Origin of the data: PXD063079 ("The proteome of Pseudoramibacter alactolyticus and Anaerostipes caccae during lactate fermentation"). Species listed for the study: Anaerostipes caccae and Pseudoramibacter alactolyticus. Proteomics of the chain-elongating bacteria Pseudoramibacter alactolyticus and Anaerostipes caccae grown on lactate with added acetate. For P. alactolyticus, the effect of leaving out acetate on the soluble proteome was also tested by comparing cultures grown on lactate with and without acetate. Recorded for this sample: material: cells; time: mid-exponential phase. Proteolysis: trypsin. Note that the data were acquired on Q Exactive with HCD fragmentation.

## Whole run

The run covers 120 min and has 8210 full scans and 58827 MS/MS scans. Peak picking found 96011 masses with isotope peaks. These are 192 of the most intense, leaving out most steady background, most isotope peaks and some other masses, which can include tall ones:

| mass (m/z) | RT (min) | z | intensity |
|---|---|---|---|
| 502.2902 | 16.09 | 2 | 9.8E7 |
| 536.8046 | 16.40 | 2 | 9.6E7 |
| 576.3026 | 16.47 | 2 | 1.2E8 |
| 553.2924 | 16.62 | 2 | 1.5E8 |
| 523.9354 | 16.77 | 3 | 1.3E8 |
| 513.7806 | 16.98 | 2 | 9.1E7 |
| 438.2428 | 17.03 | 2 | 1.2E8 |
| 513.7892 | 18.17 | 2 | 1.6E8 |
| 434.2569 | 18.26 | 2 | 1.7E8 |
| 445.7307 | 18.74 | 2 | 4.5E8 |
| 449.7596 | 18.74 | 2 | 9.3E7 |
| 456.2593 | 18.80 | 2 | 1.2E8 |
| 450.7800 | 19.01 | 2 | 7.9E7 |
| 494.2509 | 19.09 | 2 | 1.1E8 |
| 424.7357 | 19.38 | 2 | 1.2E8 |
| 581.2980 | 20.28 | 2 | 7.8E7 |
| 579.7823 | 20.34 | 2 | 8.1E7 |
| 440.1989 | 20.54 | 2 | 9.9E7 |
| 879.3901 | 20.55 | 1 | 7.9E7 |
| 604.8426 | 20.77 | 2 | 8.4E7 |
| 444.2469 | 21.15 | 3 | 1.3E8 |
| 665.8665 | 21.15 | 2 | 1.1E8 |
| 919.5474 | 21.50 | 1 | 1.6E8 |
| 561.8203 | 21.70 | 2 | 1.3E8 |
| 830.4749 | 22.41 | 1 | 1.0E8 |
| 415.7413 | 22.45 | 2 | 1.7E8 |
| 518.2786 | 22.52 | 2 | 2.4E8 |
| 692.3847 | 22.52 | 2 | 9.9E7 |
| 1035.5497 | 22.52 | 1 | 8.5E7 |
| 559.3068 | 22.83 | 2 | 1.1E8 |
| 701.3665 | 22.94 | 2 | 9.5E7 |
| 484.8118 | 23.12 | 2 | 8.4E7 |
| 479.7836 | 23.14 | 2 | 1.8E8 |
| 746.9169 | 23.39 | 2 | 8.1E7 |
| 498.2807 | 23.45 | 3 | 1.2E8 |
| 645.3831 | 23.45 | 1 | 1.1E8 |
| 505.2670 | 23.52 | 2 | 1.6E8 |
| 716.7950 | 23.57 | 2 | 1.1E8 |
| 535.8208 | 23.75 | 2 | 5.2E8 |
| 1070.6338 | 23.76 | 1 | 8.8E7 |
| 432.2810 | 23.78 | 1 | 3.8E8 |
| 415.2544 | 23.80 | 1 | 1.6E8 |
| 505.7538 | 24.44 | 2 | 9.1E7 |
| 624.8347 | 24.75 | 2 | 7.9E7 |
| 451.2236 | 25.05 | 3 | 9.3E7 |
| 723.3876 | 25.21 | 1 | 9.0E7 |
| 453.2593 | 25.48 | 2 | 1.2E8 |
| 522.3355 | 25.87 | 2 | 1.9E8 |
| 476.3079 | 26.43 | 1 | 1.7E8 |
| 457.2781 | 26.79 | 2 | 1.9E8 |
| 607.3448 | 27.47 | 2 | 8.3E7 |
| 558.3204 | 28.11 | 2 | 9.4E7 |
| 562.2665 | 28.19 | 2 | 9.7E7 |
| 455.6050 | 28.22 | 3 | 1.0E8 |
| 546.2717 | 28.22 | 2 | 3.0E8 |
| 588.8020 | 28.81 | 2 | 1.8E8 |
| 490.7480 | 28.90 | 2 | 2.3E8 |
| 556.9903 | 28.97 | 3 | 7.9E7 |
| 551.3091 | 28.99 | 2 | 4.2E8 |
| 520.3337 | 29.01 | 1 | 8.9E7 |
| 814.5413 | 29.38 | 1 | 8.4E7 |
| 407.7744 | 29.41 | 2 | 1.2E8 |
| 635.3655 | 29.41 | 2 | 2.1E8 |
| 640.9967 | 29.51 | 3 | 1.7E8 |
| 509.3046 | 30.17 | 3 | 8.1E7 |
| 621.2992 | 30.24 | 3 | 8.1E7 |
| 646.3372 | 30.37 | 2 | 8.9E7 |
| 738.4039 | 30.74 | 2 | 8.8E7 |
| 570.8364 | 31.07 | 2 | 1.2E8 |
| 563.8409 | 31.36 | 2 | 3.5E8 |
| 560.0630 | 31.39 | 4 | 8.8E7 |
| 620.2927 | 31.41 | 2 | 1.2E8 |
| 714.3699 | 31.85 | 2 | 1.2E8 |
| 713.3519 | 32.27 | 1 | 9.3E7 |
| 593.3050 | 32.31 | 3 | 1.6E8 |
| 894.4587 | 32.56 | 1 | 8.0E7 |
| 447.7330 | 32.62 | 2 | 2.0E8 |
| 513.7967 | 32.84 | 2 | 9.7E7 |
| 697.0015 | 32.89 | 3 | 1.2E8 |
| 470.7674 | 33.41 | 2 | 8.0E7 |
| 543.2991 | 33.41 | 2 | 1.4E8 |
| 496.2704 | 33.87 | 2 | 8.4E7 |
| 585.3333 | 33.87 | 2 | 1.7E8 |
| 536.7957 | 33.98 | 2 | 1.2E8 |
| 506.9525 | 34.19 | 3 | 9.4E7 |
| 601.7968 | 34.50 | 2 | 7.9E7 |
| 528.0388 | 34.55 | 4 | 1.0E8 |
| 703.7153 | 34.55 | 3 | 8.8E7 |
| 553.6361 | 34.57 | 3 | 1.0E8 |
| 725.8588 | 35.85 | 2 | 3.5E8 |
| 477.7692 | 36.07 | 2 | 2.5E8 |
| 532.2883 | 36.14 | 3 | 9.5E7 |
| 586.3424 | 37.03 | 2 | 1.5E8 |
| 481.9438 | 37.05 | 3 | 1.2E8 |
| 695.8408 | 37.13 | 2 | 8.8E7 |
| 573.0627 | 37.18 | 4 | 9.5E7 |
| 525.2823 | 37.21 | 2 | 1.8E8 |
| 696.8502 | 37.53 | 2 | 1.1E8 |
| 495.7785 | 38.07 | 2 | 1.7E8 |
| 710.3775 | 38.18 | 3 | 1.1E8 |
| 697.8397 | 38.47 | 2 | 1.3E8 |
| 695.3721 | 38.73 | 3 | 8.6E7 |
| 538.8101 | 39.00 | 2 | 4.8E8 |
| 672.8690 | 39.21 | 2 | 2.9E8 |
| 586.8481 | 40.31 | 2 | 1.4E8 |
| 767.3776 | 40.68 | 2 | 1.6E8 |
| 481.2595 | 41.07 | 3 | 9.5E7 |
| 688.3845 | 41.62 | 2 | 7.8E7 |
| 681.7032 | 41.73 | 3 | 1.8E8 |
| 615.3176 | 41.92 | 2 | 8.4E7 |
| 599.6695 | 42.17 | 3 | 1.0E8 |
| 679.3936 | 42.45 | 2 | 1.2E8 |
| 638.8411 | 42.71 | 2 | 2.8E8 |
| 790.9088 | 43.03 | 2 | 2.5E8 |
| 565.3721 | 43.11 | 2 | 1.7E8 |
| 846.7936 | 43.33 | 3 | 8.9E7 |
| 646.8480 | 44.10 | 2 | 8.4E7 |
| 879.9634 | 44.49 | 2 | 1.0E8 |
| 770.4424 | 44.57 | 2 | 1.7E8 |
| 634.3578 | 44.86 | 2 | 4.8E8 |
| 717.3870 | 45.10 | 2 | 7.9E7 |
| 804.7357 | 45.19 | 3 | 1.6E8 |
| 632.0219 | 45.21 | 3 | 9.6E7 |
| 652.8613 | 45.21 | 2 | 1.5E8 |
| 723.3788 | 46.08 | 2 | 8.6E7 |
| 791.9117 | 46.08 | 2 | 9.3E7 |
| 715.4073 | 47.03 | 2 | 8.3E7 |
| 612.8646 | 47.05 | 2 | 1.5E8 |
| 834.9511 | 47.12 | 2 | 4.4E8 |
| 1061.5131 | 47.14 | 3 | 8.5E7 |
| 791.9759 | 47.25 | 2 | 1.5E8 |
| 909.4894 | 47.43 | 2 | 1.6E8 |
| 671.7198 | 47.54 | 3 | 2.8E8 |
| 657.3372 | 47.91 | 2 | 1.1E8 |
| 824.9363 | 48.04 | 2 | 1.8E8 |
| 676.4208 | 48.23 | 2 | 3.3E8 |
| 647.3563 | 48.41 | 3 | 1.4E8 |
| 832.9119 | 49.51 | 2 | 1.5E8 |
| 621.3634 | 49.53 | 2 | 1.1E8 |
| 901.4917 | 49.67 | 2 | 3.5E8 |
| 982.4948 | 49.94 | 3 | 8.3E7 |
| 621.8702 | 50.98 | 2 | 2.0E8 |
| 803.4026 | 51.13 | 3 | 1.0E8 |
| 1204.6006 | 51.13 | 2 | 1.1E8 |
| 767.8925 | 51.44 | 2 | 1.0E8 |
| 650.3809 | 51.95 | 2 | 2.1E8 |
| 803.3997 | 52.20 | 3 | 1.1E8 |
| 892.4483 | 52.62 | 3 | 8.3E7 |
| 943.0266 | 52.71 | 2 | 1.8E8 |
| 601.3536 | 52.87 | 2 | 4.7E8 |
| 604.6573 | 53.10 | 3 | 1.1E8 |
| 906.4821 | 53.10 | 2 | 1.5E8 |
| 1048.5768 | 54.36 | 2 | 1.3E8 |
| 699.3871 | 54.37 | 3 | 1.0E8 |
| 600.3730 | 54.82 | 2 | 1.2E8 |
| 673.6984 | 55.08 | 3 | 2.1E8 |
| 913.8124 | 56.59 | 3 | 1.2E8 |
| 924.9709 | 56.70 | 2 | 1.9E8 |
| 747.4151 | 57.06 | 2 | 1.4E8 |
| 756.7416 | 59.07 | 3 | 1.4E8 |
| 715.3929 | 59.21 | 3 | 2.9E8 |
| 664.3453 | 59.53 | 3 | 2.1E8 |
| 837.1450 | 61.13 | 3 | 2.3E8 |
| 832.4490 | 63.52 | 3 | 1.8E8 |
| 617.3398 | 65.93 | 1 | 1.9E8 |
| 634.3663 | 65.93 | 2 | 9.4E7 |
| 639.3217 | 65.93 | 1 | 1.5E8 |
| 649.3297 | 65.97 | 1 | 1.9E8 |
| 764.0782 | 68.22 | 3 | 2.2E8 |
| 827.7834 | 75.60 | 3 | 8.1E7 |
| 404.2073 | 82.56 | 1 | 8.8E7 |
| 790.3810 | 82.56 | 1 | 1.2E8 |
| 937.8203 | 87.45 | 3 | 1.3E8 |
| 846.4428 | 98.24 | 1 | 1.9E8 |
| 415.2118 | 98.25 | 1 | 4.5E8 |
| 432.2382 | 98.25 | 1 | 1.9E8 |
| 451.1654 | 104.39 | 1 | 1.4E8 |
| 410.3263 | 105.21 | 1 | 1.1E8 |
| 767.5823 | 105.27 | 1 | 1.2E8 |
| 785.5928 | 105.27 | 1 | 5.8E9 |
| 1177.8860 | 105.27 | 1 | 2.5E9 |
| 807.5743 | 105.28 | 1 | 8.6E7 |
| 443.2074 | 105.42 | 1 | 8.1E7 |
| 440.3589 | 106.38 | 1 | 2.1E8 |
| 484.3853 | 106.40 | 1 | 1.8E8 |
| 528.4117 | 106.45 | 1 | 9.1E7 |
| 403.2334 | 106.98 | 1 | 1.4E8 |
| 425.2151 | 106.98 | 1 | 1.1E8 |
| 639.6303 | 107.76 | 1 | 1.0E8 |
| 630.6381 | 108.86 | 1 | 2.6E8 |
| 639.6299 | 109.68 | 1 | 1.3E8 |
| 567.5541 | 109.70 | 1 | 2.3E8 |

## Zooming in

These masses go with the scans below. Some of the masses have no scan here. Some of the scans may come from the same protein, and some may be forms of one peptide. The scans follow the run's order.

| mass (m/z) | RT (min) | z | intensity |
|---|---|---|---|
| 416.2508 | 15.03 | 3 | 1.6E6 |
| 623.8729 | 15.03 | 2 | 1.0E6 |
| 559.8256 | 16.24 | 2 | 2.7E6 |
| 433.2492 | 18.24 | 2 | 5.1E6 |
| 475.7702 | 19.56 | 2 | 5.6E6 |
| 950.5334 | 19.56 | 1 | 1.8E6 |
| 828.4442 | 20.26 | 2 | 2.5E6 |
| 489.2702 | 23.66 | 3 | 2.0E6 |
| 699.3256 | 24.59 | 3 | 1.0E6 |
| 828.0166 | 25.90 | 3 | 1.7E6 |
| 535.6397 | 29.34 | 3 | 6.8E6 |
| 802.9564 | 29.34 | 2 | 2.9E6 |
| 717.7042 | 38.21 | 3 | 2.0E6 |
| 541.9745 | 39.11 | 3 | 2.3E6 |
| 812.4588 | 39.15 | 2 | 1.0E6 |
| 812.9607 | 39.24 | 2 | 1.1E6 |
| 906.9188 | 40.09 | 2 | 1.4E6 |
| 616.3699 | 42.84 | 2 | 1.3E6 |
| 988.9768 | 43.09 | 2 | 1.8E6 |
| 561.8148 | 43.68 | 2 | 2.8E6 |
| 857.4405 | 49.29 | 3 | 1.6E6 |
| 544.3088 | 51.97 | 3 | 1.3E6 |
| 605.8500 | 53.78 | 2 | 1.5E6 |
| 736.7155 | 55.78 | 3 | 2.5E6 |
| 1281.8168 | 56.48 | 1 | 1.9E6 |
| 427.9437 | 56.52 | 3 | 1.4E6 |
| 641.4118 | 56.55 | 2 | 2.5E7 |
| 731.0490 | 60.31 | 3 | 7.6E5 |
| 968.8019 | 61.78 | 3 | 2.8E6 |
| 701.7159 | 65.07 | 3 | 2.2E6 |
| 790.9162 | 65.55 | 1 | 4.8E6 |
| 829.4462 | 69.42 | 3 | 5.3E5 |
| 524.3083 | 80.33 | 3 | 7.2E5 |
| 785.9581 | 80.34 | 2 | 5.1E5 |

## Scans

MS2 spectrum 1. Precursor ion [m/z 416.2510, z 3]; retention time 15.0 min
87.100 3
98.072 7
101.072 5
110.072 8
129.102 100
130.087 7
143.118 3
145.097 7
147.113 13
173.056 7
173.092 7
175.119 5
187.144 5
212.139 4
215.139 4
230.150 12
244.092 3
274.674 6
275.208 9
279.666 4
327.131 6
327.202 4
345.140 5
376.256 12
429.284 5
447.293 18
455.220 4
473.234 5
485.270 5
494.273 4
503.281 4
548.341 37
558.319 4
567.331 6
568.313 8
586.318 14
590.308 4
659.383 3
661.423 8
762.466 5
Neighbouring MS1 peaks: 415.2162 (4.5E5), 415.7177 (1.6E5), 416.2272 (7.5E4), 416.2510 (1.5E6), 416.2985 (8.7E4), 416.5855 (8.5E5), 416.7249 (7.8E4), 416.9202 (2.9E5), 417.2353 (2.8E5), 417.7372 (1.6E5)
Plausible peptides:
#1 LKDGATLTATKK (confidence 99%)
From: Lipoprotein (ANACAC_03042, B0MHT0, Anaerostipes caccae)
Peak assignments:
y1-H2O: 129.102
y5: 548.341
y4: 447.293
b6: 586.318
y1: 147.113
TK internal: 230.150
y3: 376.256
y2: 275.208
b6-H2O: 568.313
y6: 661.423
DG internal: 173.056
AT-CO internal: 145.097
y1-NH3: 130.087
AT internal: 173.092
y5(2+): 274.674
y11(2+): 567.331
DGAT internal: 345.140
y4-H2O: 429.284
y7: 762.466
TL-CO internal: 187.144
b5: 485.270
y11-H2O(2+): 558.319
TL internal: 215.139
TK-H2O internal: 212.139
y10(2+): 503.281
y10-H2O(2+): 494.273
DGA internal: 244.092

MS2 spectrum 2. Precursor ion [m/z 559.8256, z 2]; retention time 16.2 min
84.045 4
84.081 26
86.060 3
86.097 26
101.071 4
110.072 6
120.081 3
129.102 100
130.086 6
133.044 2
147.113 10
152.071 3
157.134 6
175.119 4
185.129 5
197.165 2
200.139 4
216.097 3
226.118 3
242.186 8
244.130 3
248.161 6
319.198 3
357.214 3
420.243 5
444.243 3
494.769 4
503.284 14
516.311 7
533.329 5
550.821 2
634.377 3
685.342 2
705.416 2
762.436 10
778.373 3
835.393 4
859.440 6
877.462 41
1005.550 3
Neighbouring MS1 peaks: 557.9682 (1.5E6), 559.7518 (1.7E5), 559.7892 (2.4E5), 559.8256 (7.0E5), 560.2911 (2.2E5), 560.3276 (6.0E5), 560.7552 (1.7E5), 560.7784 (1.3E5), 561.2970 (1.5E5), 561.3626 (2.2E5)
Relative to scan 1, this peptide measures about 128.09 Da lighter. Recurring here: scan 1's y1. Moved by the same mass: that scan's y3 to 248.161 (y2 here), y4 to 319.198 (y3 here), y5 to 420.243 (y4 here), y6 to 533.329 (y5 here), y7 to 634.377 (y6 here).
Plausible peptides:
#1 LKDGATLTATK (confidence 99%)
From: Lipoprotein (ANACAC_03042, B0MHT0, Anaerostipes caccae)
Peak assignments:
y1-H2O: 129.102
y9: 877.462
imm. K-NH3: 84.081
imm. L/I: 86.097
y10(2+): 503.284
y1: 147.113
y8: 762.436
b2: 242.186
y1-NH3: 130.086
y2: 248.161
y5: 533.329
y4: 420.243
y10-NH3(2+): 494.769
y3: 319.198
y10: 1005.550
b3: 357.214
y6: 634.377
KD internal: 244.130
p-H2O(2+): 550.821
y7: 705.416

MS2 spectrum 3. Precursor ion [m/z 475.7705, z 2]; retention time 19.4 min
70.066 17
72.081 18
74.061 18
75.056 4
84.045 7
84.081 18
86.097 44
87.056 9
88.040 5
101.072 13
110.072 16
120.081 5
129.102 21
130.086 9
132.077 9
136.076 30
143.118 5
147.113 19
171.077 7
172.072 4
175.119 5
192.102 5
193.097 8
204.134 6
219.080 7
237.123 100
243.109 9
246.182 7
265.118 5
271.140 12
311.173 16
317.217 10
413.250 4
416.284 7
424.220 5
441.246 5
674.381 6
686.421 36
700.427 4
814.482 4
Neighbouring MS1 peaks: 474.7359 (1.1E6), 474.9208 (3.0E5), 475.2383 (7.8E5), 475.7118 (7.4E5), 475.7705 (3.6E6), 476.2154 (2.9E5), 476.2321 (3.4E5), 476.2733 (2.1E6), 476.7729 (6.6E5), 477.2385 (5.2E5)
Plausible peptides:
#1 TYGNVVAVK (confidence 99%)
From: Lipoprotein (ANACAC_03042, B0MHT0, Anaerostipes caccae)
Peak assignments:
a2: 237.123
y7: 686.421
imm. Y: 136.076
y1-H2O: 129.102
y1: 147.113
a1: 74.061
imm. K-NH3: 84.081
imm. V: 72.081
GNV internal: 271.140
y3: 317.217
y1-NH3: 130.086
imm. N: 87.056
y4: 416.284
y2: 246.182
b2: 265.118
GN internal: 172.072

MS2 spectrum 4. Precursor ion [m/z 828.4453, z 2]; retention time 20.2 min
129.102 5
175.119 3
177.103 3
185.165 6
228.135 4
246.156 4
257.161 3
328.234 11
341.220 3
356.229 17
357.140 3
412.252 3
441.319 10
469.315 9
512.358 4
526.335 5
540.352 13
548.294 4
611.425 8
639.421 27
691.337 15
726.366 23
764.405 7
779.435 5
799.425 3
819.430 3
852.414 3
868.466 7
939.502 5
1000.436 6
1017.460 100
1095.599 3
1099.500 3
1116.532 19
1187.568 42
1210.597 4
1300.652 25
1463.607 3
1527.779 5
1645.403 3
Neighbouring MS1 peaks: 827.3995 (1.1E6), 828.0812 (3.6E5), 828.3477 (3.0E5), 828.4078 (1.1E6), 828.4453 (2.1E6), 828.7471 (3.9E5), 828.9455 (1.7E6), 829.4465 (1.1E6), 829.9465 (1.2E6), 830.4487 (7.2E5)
Plausible peptides:
#1 KGAVIAVPNDTTNEAR (confidence 99%)
From: Lipoprotein (ANACAC_03042, B0MHT0, Anaerostipes caccae)
Peak assignments:
y9: 1017.460
y11: 1187.568
b7: 639.421
y12: 1300.652
y10: 1116.532
b4: 356.229
y6: 691.337
b6: 540.352
a4: 328.234
a5: 441.319
b5: 469.315
a7: 611.425
y9-NH3: 1000.436
y15: 1527.779
y2: 246.156
a6: 512.358
GAV internal: 228.135
y10-NH3: 1099.500
y1: 175.119
p-H2O(2+): 819.430
b3: 257.161
GAVI internal: 341.220

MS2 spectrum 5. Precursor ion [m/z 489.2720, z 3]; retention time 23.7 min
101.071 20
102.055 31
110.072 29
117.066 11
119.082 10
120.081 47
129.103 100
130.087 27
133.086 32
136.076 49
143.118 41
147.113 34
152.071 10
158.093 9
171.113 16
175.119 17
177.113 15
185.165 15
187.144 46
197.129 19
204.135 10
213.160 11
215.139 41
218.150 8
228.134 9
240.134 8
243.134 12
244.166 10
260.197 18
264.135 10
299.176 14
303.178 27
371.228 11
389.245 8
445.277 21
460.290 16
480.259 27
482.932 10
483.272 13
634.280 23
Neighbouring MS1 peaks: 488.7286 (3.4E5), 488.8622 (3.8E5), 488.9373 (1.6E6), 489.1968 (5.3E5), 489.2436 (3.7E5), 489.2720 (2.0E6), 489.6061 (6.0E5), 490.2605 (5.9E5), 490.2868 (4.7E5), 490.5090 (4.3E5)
Plausible peptides:
#1 ELEKDGYKLEIK isolated at M+1 (confidence 90%)
From: Lipoprotein (ANACAC_03042, B0MHT0, Anaerostipes caccae)
Peak assignments:
y1-H2O: 129.103
imm. Y: 136.076
a2: 215.139
y1: 147.113
a1: 102.055
y1-NH3: 130.087
y2: 260.197
y8(2+): 483.272
b2: 243.134
y3-H2O: 371.228
p-H2O(3+): 482.932

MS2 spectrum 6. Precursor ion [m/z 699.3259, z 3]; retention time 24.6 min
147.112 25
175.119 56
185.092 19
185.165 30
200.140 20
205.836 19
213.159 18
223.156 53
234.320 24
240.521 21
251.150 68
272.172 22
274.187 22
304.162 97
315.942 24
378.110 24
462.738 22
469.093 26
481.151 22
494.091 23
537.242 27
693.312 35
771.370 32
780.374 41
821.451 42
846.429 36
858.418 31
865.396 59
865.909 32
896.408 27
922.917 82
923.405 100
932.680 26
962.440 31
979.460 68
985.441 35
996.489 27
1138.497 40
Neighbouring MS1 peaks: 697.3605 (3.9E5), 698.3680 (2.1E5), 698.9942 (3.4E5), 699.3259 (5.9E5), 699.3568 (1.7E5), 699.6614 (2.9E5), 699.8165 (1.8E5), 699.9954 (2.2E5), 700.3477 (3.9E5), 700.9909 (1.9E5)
Plausible peptides:
#1 HLDGNPWLQTDRNEDER isolated at M+1 (confidence 90%)
From: Myo-inositol catabolism protein IolB (ANACAC_03487, B0MIN2, Anaerostipes caccae)
Peak assignments:
y2: 304.162
y15(2+): 922.917
y16(2+): 979.460
b2: 251.150
y14(2+): 865.396
y1: 175.119
a2: 223.156
p-NH3(3+): 693.312
b5: 537.242
b15(2+): 896.408

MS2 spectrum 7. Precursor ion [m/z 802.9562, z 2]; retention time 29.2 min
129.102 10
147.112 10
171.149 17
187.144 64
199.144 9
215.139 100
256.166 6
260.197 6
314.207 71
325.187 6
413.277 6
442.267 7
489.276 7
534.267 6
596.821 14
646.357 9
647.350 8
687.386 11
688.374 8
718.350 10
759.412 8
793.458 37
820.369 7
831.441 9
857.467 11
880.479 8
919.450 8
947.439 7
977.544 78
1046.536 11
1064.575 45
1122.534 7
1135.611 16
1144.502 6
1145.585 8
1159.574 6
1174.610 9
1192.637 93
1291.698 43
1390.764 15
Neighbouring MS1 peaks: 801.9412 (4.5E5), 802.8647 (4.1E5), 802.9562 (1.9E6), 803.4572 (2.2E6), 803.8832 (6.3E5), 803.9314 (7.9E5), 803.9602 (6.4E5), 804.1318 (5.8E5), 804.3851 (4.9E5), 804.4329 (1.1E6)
Plausible peptides:
#1 TIVVGASPSPHADILK (confidence 99%)
From: Lipoprotein (ANACAC_03042, B0MHT0, Anaerostipes caccae)
Peak assignments:
b2: 215.139
y12: 1192.637
y9: 977.544
b3: 314.207
a2: 187.144
y10: 1064.575
y13: 1291.698
y7: 793.458
VV-CO internal: 171.149
y11: 1135.611
y14: 1390.764
y12(2+): 596.821
y1-H2O: 129.102
y1: 147.112
y12-H2O: 1174.610
VV internal: 199.144
y13(2+): 646.357
PHADIL internal: 647.350
y9(2+): 489.276
y2: 260.197
PHADI internal: 534.267
VVG internal: 256.166
b4: 413.277

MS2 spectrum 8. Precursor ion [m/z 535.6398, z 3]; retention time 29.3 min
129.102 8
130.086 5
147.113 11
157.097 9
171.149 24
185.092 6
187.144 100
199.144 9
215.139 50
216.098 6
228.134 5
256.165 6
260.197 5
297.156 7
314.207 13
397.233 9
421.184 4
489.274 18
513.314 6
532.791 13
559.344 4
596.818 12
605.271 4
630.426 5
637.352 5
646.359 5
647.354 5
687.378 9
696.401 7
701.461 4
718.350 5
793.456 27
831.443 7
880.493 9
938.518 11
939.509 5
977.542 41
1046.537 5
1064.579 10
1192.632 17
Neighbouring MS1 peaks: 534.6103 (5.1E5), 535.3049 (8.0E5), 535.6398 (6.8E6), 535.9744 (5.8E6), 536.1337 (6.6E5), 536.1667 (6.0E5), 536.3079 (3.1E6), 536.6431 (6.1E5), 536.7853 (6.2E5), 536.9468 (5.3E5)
Same neutral mass as scan 7, in a different charge state and at about the same time. Recurring here: that scan's y2, y7, y9, y9(2+), y10, y12, y12(2+) and y13(2+).
Plausible peptides:
#1 TIVVGASPSPHADILK (confidence 99%)
From: Lipoprotein (ANACAC_03042, B0MHT0, Anaerostipes caccae)
Peak assignments:
y3(2+): 187.144
b2: 215.139
y9: 977.542
y7: 793.456
VV-CO internal: 171.149
y9(2+): 489.274
y12: 1192.632
y10(2+): 532.791
b3: 314.207
y12(2+): 596.818
y1: 147.113
y10: 1064.579
y14-NH3(2+): 687.378
VG internal: 157.097
y7(2+): 397.233
y8: 880.493
VV internal: 199.144
y1-H2O: 129.102
y6: 696.401
VVG internal: 256.165
GAS internal: 216.098
SP internal: 185.092
y1-NH3: 130.086
VGA internal: 228.134
y13(2+): 646.359
PHADIL internal: 647.354
y2: 260.197
y13-H2O(2+): 637.352
PHAD internal: 421.184
y5: 559.344
PSPHAD internal: 605.271

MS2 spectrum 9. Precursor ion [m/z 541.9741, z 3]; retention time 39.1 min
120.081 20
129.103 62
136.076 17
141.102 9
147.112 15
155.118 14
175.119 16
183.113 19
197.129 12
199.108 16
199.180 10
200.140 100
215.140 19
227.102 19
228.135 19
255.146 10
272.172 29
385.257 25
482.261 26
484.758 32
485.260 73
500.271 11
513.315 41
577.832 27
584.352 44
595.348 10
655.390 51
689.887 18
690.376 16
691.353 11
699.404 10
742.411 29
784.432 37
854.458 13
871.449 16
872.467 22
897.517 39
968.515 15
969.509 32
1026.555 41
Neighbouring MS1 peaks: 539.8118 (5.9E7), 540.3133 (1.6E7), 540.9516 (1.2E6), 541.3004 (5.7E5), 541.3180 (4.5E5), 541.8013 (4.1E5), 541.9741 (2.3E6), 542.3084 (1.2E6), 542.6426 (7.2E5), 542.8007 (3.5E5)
Plausible peptides:
#1 NIEIKELEAAQLPR (confidence 99%)
From: Lipoprotein (ANACAC_03042, B0MHT0, Anaerostipes caccae)
Peak assignments:
a2: 200.140
y6: 655.390
y5: 584.352
y4: 513.315
y9: 1026.555
y8: 897.517
y7: 784.432
y2: 272.172
y10(2+): 577.832
y3: 385.257
b2: 228.135
y12-H2O(2+): 689.887
y12-NH3(2+): 690.376
y1: 175.119
EIKE internal: 500.271
y2-NH3: 255.146
Likely co-fragmented peptide: IPEFLTYAK, charge 2, m/z 541.30; its peaks: y1 147.112, y4 482.261, y5 595.348, y6 742.411, y8 968.515

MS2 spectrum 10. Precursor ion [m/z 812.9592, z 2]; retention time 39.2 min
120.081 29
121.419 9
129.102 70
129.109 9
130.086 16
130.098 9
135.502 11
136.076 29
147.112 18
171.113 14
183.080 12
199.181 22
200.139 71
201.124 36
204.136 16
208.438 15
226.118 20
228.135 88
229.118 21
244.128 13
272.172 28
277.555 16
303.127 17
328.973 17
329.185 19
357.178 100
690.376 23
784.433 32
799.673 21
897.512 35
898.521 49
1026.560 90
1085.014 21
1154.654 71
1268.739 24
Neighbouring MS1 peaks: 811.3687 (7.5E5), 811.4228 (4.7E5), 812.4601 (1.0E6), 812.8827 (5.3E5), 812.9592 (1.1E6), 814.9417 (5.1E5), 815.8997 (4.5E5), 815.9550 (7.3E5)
Plausible peptides:
#1 NIEIKELEAAQLPR isolated at M+1 (confidence 99%)
From: Lipoprotein (ANACAC_03042, B0MHT0, Anaerostipes caccae)
Peak assignments:
b3: 357.178
y9: 1026.560
b2: 228.135
y10: 1154.654
a2: 200.139
y8 13C: 898.521
y8: 897.512
y7: 784.433
y2: 272.172
y12-NH3(2+): 690.376
a3: 329.185

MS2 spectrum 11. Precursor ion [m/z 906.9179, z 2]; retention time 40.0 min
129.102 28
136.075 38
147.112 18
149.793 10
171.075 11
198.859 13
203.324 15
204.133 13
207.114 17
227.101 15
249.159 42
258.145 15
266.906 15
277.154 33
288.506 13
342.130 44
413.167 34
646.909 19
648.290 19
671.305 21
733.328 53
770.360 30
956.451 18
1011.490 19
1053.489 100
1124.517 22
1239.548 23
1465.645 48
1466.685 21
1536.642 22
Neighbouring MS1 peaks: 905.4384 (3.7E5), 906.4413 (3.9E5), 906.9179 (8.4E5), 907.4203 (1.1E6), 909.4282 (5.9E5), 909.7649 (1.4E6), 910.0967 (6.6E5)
Plausible peptides:
#1 LYAPEDAPWGYSC[Carbamidomethyl]VGK (confidence 99%)
From: Myo-inositol catabolism protein IolB (ANACAC_03487, B0MIN2, Anaerostipes caccae)
Peak assignments:
y9: 1053.489
y13(2+): 733.328
y13: 1465.645
PED internal: 342.130
a2: 249.159
imm. Y: 136.075
APED internal: 413.167
b2: 277.154
y7: 770.360
y1-H2O: 129.102
y11: 1239.548
y10: 1124.517
b6-H2O: 671.305
y1: 147.112
PE internal: 227.101
y2: 204.133

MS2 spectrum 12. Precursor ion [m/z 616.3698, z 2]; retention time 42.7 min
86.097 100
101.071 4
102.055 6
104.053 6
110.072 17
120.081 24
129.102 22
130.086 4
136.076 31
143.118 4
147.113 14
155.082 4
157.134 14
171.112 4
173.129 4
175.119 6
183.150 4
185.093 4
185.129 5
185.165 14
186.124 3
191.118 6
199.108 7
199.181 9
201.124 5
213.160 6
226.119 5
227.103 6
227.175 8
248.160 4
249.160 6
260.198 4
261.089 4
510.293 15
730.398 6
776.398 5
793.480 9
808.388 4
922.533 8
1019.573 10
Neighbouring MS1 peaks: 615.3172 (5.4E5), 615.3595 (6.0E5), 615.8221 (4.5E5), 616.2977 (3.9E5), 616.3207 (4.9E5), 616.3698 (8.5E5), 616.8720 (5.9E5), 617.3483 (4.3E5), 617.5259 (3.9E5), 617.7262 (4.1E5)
Plausible peptides:
#1 VIPEGSLYLLK (confidence 85%)
From: CRISPR-associated protein, Cmr3 family (cmr3, B0M906, Anaerostipes caccae)
Peak assignments:
imm. L/I: 86.097
imm. Y: 136.076
y1-H2O: 129.102
y9(2+): 510.293
a2: 185.165
y1: 147.113
y9: 1019.573
LL-CO internal: 199.181
y7: 793.480
y8: 922.533
LL internal: 227.175
PE-CO internal: 199.108
PE internal: 227.103
b2: 213.160
imm. E: 102.055
SL internal: 201.124
SL-CO internal: 173.129
y1-NH3: 130.086
y2: 260.198

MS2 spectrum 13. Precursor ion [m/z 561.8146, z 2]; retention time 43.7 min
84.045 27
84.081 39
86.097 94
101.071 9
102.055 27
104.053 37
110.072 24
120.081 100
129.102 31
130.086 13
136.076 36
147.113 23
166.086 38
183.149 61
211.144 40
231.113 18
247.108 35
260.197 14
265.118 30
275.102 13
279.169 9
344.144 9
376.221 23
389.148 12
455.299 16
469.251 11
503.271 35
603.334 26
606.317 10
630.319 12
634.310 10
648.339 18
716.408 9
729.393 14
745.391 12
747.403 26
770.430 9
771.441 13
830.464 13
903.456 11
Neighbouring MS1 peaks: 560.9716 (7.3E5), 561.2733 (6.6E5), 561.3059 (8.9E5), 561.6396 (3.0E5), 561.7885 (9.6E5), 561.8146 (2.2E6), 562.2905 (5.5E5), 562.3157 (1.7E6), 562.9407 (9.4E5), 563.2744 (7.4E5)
Plausible peptides:
#1 EYKGAVVPLF (confidence 90%)
From: Lipoprotein (ANACAC_03042, B0MHT0, Anaerostipes caccae)
Peak assignments:
imm. F: 120.081
imm. L/I: 86.097
PL-CO internal: 183.149
PL internal: 211.144
imm. K-NH3: 84.081
y1: 166.086
imm. Y: 136.076
a2: 265.118
imm. E-H2O: 84.045
a1: 102.055
b7: 747.403
y3: 376.221
b6: 648.339
b7-H2O: 729.393
b2-H2O: 275.102
b6-H2O: 630.319
y2: 279.169

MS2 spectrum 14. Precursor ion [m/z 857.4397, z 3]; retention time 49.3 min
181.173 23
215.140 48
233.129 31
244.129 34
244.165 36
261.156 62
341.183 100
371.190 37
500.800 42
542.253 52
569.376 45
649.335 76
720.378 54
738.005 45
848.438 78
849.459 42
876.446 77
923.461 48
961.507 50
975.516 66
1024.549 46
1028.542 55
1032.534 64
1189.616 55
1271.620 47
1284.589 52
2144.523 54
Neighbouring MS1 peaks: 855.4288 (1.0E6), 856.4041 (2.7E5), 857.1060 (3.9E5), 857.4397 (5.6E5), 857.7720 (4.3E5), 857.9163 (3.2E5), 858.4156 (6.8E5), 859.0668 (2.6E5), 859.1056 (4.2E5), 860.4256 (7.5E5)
Plausible peptides:
#1 SLKDVDFAVIN[Deamidated]GNYALQAGMTVNK isolated at M+1 (confidence 75%)
#2 SLKDVDFAVINGN[Deamidated]YALQAGMTVNK isolated at M+1 (confidence 10%)
From: Lipoprotein (ANACAC_03042, B0MHT0, Anaerostipes caccae)
Peak assignments (best match):
y8: 848.438
b8: 876.446
y6: 649.335
b9: 975.516
y10: 1032.534
y2: 261.156
y7: 720.378
y9: 961.507
y2-NH3: 244.129

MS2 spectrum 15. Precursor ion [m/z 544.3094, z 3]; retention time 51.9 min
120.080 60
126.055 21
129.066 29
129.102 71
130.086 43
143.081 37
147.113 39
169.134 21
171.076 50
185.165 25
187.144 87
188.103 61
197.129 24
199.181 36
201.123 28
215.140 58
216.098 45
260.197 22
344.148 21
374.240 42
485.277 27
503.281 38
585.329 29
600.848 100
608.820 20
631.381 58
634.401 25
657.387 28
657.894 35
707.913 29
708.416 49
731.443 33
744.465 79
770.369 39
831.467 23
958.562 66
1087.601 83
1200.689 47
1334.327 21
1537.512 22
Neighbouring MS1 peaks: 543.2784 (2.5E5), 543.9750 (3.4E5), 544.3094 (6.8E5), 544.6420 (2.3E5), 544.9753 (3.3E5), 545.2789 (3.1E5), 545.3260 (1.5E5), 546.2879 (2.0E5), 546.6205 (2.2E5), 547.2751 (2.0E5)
Plausible peptides:
#1 NTTLLEDVLKENLK isolated at M+1 (confidence 99%)
From: CRISPR-associated protein, Cmr3 family (cmr3, B0M906, Anaerostipes caccae)
Peak assignments:
y10(2+): 600.848
TL-CO internal: 187.144
y9: 1087.601
y6: 744.465
y1-H2O: 129.102
y8: 958.562
a2: 188.103
y5: 631.381
TL internal: 215.140
y12(2+) 13C: 708.416
y10: 1200.689
b2: 216.098
y1-NH3: 130.086
y3: 374.240
b7-NH3: 770.369
y1: 147.113
y4: 503.281
y11(2+) 13C: 657.894
y12(2+): 707.913
y11(2+): 657.387
y4-H2O: 485.277
TL-H2O internal: 197.129
y2: 260.197
EDV internal: 344.148

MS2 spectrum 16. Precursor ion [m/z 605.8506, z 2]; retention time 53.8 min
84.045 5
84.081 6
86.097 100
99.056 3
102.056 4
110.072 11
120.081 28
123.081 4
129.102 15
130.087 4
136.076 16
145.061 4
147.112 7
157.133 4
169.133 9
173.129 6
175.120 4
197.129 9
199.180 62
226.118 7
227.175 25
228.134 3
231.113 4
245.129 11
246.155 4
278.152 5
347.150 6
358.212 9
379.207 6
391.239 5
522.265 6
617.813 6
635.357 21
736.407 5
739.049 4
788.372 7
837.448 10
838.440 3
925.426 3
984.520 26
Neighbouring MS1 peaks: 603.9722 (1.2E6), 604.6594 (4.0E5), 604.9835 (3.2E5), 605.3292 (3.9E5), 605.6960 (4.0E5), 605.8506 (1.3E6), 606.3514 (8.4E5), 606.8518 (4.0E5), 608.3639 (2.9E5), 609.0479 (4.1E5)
Plausible peptides:
#1 LIFTTPFIMK (confidence 99%)
From: CRISPR-associated protein, Cmr3 family (cmr3, B0M906, Anaerostipes caccae)
Peak assignments:
imm. L/I: 86.097
a2: 199.180
imm. F: 120.081
y8: 984.520
b2: 227.175
y5: 635.357
y1-H2O: 129.102
PF internal: 245.129
y7: 837.448
PFI internal: 358.212
y1: 147.112
imm. K-NH3: 84.081
y2: 278.152
y6: 736.407
y3: 391.239
y1-NH3: 130.087

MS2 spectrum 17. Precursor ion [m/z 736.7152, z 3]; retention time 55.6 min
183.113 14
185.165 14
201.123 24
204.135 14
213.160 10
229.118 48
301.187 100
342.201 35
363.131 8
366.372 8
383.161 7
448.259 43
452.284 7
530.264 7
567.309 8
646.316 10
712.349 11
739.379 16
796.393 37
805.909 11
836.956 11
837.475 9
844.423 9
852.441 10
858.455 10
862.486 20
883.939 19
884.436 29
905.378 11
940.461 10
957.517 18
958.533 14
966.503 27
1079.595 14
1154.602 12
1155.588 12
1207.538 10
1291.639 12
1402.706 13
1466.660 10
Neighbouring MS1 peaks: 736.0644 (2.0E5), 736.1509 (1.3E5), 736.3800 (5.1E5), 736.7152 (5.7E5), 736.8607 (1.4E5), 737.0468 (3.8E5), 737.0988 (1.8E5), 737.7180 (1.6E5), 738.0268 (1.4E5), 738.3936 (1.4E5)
Plausible peptides:
#1 LDLVSAGM[Oxidation]IHYEPFGIFPGK isolated at M+1 (confidence 90%)
From: Lipoprotein (ANACAC_03042, B0MHT0, Anaerostipes caccae)
Peak assignments:
y3: 301.187
b2: 229.118
y4: 448.259
y14-NH3(2+): 796.393
b3: 342.201
y16(2+) 13C: 884.436
a2: 201.123
y8: 862.486
y16(2+): 883.939
y2: 204.135
LV-CO internal: 185.165
y10: 1154.602
y11: 1291.639
y11(2+): 646.316
LV internal: 213.160
SAGM[Oxidation] internal: 363.131

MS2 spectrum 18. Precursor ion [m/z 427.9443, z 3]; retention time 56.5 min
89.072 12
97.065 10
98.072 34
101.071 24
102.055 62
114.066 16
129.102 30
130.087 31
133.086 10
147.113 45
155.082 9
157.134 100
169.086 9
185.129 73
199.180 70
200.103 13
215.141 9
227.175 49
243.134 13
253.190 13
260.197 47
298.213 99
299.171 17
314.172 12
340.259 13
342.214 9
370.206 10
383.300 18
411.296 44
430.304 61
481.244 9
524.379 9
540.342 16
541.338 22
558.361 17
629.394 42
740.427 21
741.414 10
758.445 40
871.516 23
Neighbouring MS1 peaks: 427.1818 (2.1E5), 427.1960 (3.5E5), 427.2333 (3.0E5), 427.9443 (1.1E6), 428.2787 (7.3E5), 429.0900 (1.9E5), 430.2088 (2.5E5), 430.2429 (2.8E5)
Plausible peptides:
#1 ALLLLEAQGLIK (confidence 99%)
From: Lipoprotein (ANACAC_03042, B0MHT0, Anaerostipes caccae)
Peak assignments:
a2: 157.134
b3: 298.213
b2: 185.129
LL-CO internal: 199.180
imm. E: 102.055
y4: 430.304
LL internal: 227.175
y2: 260.197
y1: 147.113
b4: 411.296
y6: 629.394
y7: 758.445
y1-NH3: 130.087
y1-H2O: 129.102
imm. Q: 101.071
y8: 871.516
y5-NH3: 541.338
y7-H2O: 740.427
a4: 383.300
y5: 558.361
QGL internal: 299.171
y10-H2O(2+): 540.342
LLL internal: 340.259
AQ internal: 200.103
LE internal: 243.134
LEA internal: 314.172
y7-NH3: 741.414
AQGL internal: 370.206
b5: 524.379
LE-CO internal: 215.141

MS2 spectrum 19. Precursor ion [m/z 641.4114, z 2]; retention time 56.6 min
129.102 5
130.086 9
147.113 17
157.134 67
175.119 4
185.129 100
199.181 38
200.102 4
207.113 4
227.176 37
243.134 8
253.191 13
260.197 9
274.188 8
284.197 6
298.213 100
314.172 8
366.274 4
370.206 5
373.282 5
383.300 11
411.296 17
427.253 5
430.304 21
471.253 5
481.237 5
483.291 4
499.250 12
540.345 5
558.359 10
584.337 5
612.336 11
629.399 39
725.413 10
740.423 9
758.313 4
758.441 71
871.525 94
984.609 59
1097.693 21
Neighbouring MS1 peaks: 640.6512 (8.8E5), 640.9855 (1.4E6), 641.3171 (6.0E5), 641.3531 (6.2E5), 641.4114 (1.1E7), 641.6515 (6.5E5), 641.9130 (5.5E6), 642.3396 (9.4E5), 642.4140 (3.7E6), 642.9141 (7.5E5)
The same neutral mass as scan 18, at another charge and at about the same time. Recurring here: scan 18's b4, y1, y2, y4, y5, y6, y7 and y8.
Plausible peptides:
#1 ALLLLEAQGLIK (confidence 99%)
From: Lipoprotein (ANACAC_03042, B0MHT0, Anaerostipes caccae)
Peak assignments:
b2: 185.129
b3: 298.213
y8: 871.525
y7: 758.441
a2: 157.134
y9: 984.609
y6: 629.399
LL-CO internal: 199.181
LL internal: 227.176
y4: 430.304
y10: 1097.693
y1: 147.113
b4: 411.296
a4: 383.300
y5: 558.359
y2: 260.197
y1-NH3: 130.086
LEA internal: 314.172
LE internal: 243.134
GLI internal: 284.197
y3: 373.282
y1-H2O: 129.102
y10-H2O(2+): 540.345
LLEA internal: 427.253
AQGL internal: 370.206
AQ internal: 200.102

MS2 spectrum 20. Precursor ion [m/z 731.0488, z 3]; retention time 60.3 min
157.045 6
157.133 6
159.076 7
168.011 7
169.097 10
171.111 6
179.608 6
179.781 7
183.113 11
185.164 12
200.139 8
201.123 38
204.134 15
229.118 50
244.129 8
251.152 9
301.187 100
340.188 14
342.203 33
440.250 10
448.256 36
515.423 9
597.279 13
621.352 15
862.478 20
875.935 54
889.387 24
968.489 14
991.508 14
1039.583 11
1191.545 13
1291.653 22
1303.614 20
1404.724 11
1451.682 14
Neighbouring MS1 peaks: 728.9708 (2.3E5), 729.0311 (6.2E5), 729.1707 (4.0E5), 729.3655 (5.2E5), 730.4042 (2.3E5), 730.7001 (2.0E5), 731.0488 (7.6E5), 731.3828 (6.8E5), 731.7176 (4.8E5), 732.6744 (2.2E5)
Plausible peptides:
#1 LDLVSAGMIHYEPFGIFPGK (confidence 99%)
From: Lipoprotein (ANACAC_03042, B0MHT0, Anaerostipes caccae)
Peak assignments:
y3: 301.187
y16(2+): 875.935
b2: 229.118
a2: 201.123
y4: 448.256
b3: 342.203
y11: 1291.653
y8: 862.478
y2: 204.134
y12: 1404.724
IH internal: 251.152
SA internal: 159.076
GI internal: 171.111

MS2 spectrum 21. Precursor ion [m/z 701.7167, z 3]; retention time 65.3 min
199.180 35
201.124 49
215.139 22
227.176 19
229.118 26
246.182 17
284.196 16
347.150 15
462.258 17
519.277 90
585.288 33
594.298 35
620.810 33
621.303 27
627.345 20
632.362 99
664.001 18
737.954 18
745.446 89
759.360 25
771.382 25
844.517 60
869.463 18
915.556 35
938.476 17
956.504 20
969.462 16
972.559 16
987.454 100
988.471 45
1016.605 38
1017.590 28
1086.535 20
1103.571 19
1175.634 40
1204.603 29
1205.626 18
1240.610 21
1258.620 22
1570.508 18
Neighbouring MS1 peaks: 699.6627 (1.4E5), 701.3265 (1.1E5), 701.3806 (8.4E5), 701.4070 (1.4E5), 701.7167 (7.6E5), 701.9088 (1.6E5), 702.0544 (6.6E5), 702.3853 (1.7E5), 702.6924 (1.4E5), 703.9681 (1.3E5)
Plausible peptides: unassigned
A peptide near this m/z would explain some peaks: DLAKDLDTDVTAVLIGSEVK, charge 3, m/z 701.38; its peaks: b2 229.118, y2 246.182, y4 462.258, y5 519.277, y6 632.362, y7 745.446, y8 844.517, y9 915.556, y10 1016.605, b10 1086.535, b12 1258.620

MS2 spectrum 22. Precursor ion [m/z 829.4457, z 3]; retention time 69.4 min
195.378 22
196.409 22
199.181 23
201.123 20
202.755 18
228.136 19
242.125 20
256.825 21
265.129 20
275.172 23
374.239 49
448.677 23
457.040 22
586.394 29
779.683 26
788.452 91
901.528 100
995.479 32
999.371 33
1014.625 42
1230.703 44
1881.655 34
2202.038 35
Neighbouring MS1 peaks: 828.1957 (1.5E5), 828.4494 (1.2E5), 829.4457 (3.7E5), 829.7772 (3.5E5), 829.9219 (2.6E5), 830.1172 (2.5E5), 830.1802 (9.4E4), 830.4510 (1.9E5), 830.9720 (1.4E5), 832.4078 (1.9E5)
Plausible peptides:
#1 SNTNEQNKNLLSEILSDVIVQK (confidence 90%)
From: CRISPR-associated protein, Cmr3 family (cmr3, B0M906, Anaerostipes caccae)
Peak assignments:
y8: 901.528
y7: 788.452
y3: 374.239
y11: 1230.703
y9: 1014.625
y5: 586.394
y2: 275.172
LS internal: 201.123
NL internal: 228.136

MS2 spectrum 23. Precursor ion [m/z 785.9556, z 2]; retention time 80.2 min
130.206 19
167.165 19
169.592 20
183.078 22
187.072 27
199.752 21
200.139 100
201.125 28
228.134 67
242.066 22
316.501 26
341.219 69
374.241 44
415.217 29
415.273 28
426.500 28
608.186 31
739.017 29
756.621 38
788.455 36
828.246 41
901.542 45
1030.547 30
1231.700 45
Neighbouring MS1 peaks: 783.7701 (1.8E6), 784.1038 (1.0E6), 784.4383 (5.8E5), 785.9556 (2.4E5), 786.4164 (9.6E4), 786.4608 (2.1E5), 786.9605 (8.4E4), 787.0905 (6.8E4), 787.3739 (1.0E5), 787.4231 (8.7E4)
Compared with scan 22, the neutral mass is about 915.42 Da lighter. The peaks in common include scan 22's y3, y7 and y8.
Plausible peptides:
#1 NLLSEILSDVIVQK (confidence 80%)
From: CRISPR-associated protein, Cmr3 family (cmr3, B0M906, Anaerostipes caccae), if the peptide is right
Peak assignments:
a2: 200.139
b3: 341.219
b2: 228.134
y8: 901.542
y3: 374.241
y7: 788.455
LSDV internal: 415.217
LS internal: 201.125

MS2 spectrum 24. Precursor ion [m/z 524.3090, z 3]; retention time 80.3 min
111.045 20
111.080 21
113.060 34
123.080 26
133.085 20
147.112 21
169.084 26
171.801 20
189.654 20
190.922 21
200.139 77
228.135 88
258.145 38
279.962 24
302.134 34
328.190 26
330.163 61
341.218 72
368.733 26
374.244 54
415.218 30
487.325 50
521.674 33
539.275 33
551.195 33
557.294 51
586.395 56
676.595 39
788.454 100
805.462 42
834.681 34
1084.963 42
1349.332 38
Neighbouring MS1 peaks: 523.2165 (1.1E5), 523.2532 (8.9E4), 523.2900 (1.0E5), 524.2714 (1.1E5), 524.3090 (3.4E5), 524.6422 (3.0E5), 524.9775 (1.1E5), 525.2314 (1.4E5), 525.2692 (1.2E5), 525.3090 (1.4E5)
Against scan 22, the neutral mass is about 915.41 Da lighter. Shared peaks include that scan's y3, y5 and y7.
Plausible peptides:
#1 NLLSEILSDVIVQK (confidence 99%)
From: CRISPR-associated protein, Cmr3 family (cmr3, B0M906, Anaerostipes caccae)
Peak assignments:
y7: 788.454
b2: 228.135
a2: 200.139
b3: 341.218
y5: 586.395
y3: 374.244
b5: 557.294
y4: 487.325
y2-NH3: 258.145
SDV internal: 302.134
LSDV internal: 415.218
DVI internal: 328.190
y1: 147.112

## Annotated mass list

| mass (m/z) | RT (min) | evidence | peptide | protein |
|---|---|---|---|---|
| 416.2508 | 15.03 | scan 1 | LKDGATLTATKK | Lipoprotein (B0MHT0) |
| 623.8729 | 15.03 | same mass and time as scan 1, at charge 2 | LKDGATLTATKK | Lipoprotein (B0MHT0) |
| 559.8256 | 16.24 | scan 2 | LKDGATLTATK | Lipoprotein (B0MHT0) |
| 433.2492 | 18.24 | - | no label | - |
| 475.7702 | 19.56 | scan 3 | TYGNVVAVK | Lipoprotein (B0MHT0) |
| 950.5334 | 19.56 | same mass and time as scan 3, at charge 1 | TYGNVVAVK | Lipoprotein (B0MHT0) |
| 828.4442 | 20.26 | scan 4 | KGAVIAVPNDTTNEAR | Lipoprotein (B0MHT0) |
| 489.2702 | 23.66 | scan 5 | ELEKDGYKLEIK isolated at M+1 | Lipoprotein (B0MHT0) |
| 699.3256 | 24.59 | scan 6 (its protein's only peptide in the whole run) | HLDGNPWLQTDRNEDER isolated at M+1 | Myo-inositol catabolism protein IolB (B0MIN2) (rests on one peptide) |
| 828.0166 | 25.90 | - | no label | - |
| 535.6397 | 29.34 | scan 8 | TIVVGASPSPHADILK | Lipoprotein (B0MHT0) |
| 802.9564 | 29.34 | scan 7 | TIVVGASPSPHADILK | Lipoprotein (B0MHT0) |
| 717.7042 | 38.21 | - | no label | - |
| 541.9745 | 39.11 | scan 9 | NIEIKELEAAQLPR | Lipoprotein (B0MHT0) |
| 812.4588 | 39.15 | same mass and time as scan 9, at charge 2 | NIEIKELEAAQLPR | Lipoprotein (B0MHT0) |
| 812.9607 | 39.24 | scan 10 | NIEIKELEAAQLPR isolated at M+1 | Lipoprotein (B0MHT0) |
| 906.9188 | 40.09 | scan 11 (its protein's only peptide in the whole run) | LYAPEDAPWGYSC[Carbamidomethyl]VGK | Myo-inositol catabolism protein IolB (B0MIN2) (rests on one peptide) |
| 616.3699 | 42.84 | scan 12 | VIPEGSLYLLK | cmr3 |
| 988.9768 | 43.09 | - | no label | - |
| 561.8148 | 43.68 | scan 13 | EYKGAVVPLF | Lipoprotein (B0MHT0) |
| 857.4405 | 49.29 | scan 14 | SLKDVDFAVIN[Deamidated]GNYALQAGMTVNK isolated at M+1 (uncertain) | Lipoprotein (B0MHT0) |
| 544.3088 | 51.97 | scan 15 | NTTLLEDVLKENLK isolated at M+1 | cmr3 |
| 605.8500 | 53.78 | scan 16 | LIFTTPFIMK | cmr3 |
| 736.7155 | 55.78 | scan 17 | LDLVSAGM[Oxidation]IHYEPFGIFPGK isolated at M+1 | Lipoprotein (B0MHT0) |
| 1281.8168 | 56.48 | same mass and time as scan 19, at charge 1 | ALLLLEAQGLIK | Lipoprotein (B0MHT0) |
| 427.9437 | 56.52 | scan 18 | ALLLLEAQGLIK | Lipoprotein (B0MHT0) |
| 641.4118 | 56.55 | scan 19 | ALLLLEAQGLIK | Lipoprotein (B0MHT0) |
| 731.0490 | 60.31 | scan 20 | LDLVSAGMIHYEPFGIFPGK | Lipoprotein (B0MHT0) |
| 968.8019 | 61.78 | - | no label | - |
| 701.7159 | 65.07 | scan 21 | no label | - |
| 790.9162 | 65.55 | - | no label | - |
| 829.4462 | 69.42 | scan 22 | SNTNEQNKNLLSEILSDVIVQK | cmr3 |
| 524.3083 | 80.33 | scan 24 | NLLSEILSDVIVQK | cmr3 |
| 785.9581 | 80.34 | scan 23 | NLLSEILSDVIVQK (uncertain) | cmr3, if the peptide is right |

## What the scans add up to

- Scans 1, 2, 3, 4, 5, 7, 8, 9, 10, 13, 14, 17, 18, 19 and 20: 11 peptides of Lipoprotein (ANACAC_03042, B0MHT0, Anaerostipes caccae). These scans cover residues 30-45, 50-61, 98-117, 126-165, 173-210, 226-234 and 262-271 of its 271 residues.
- Scans 6 and 11: 2 peptides of Myo-inositol catabolism protein IolB (ANACAC_03487, B0MIN2, Anaerostipes caccae). These scans cover residues 120-135 and 238-254 of its 263 residues.
- Scans 12, 15, 16, 22 and 24: 5 peptides of CRISPR-associated protein, Cmr3 family (cmr3, B0M906, Anaerostipes caccae). These scans cover residues 73-86, 263-272, 315-325 and 331-352 of its 369 residues. Scan 23 may belong here too.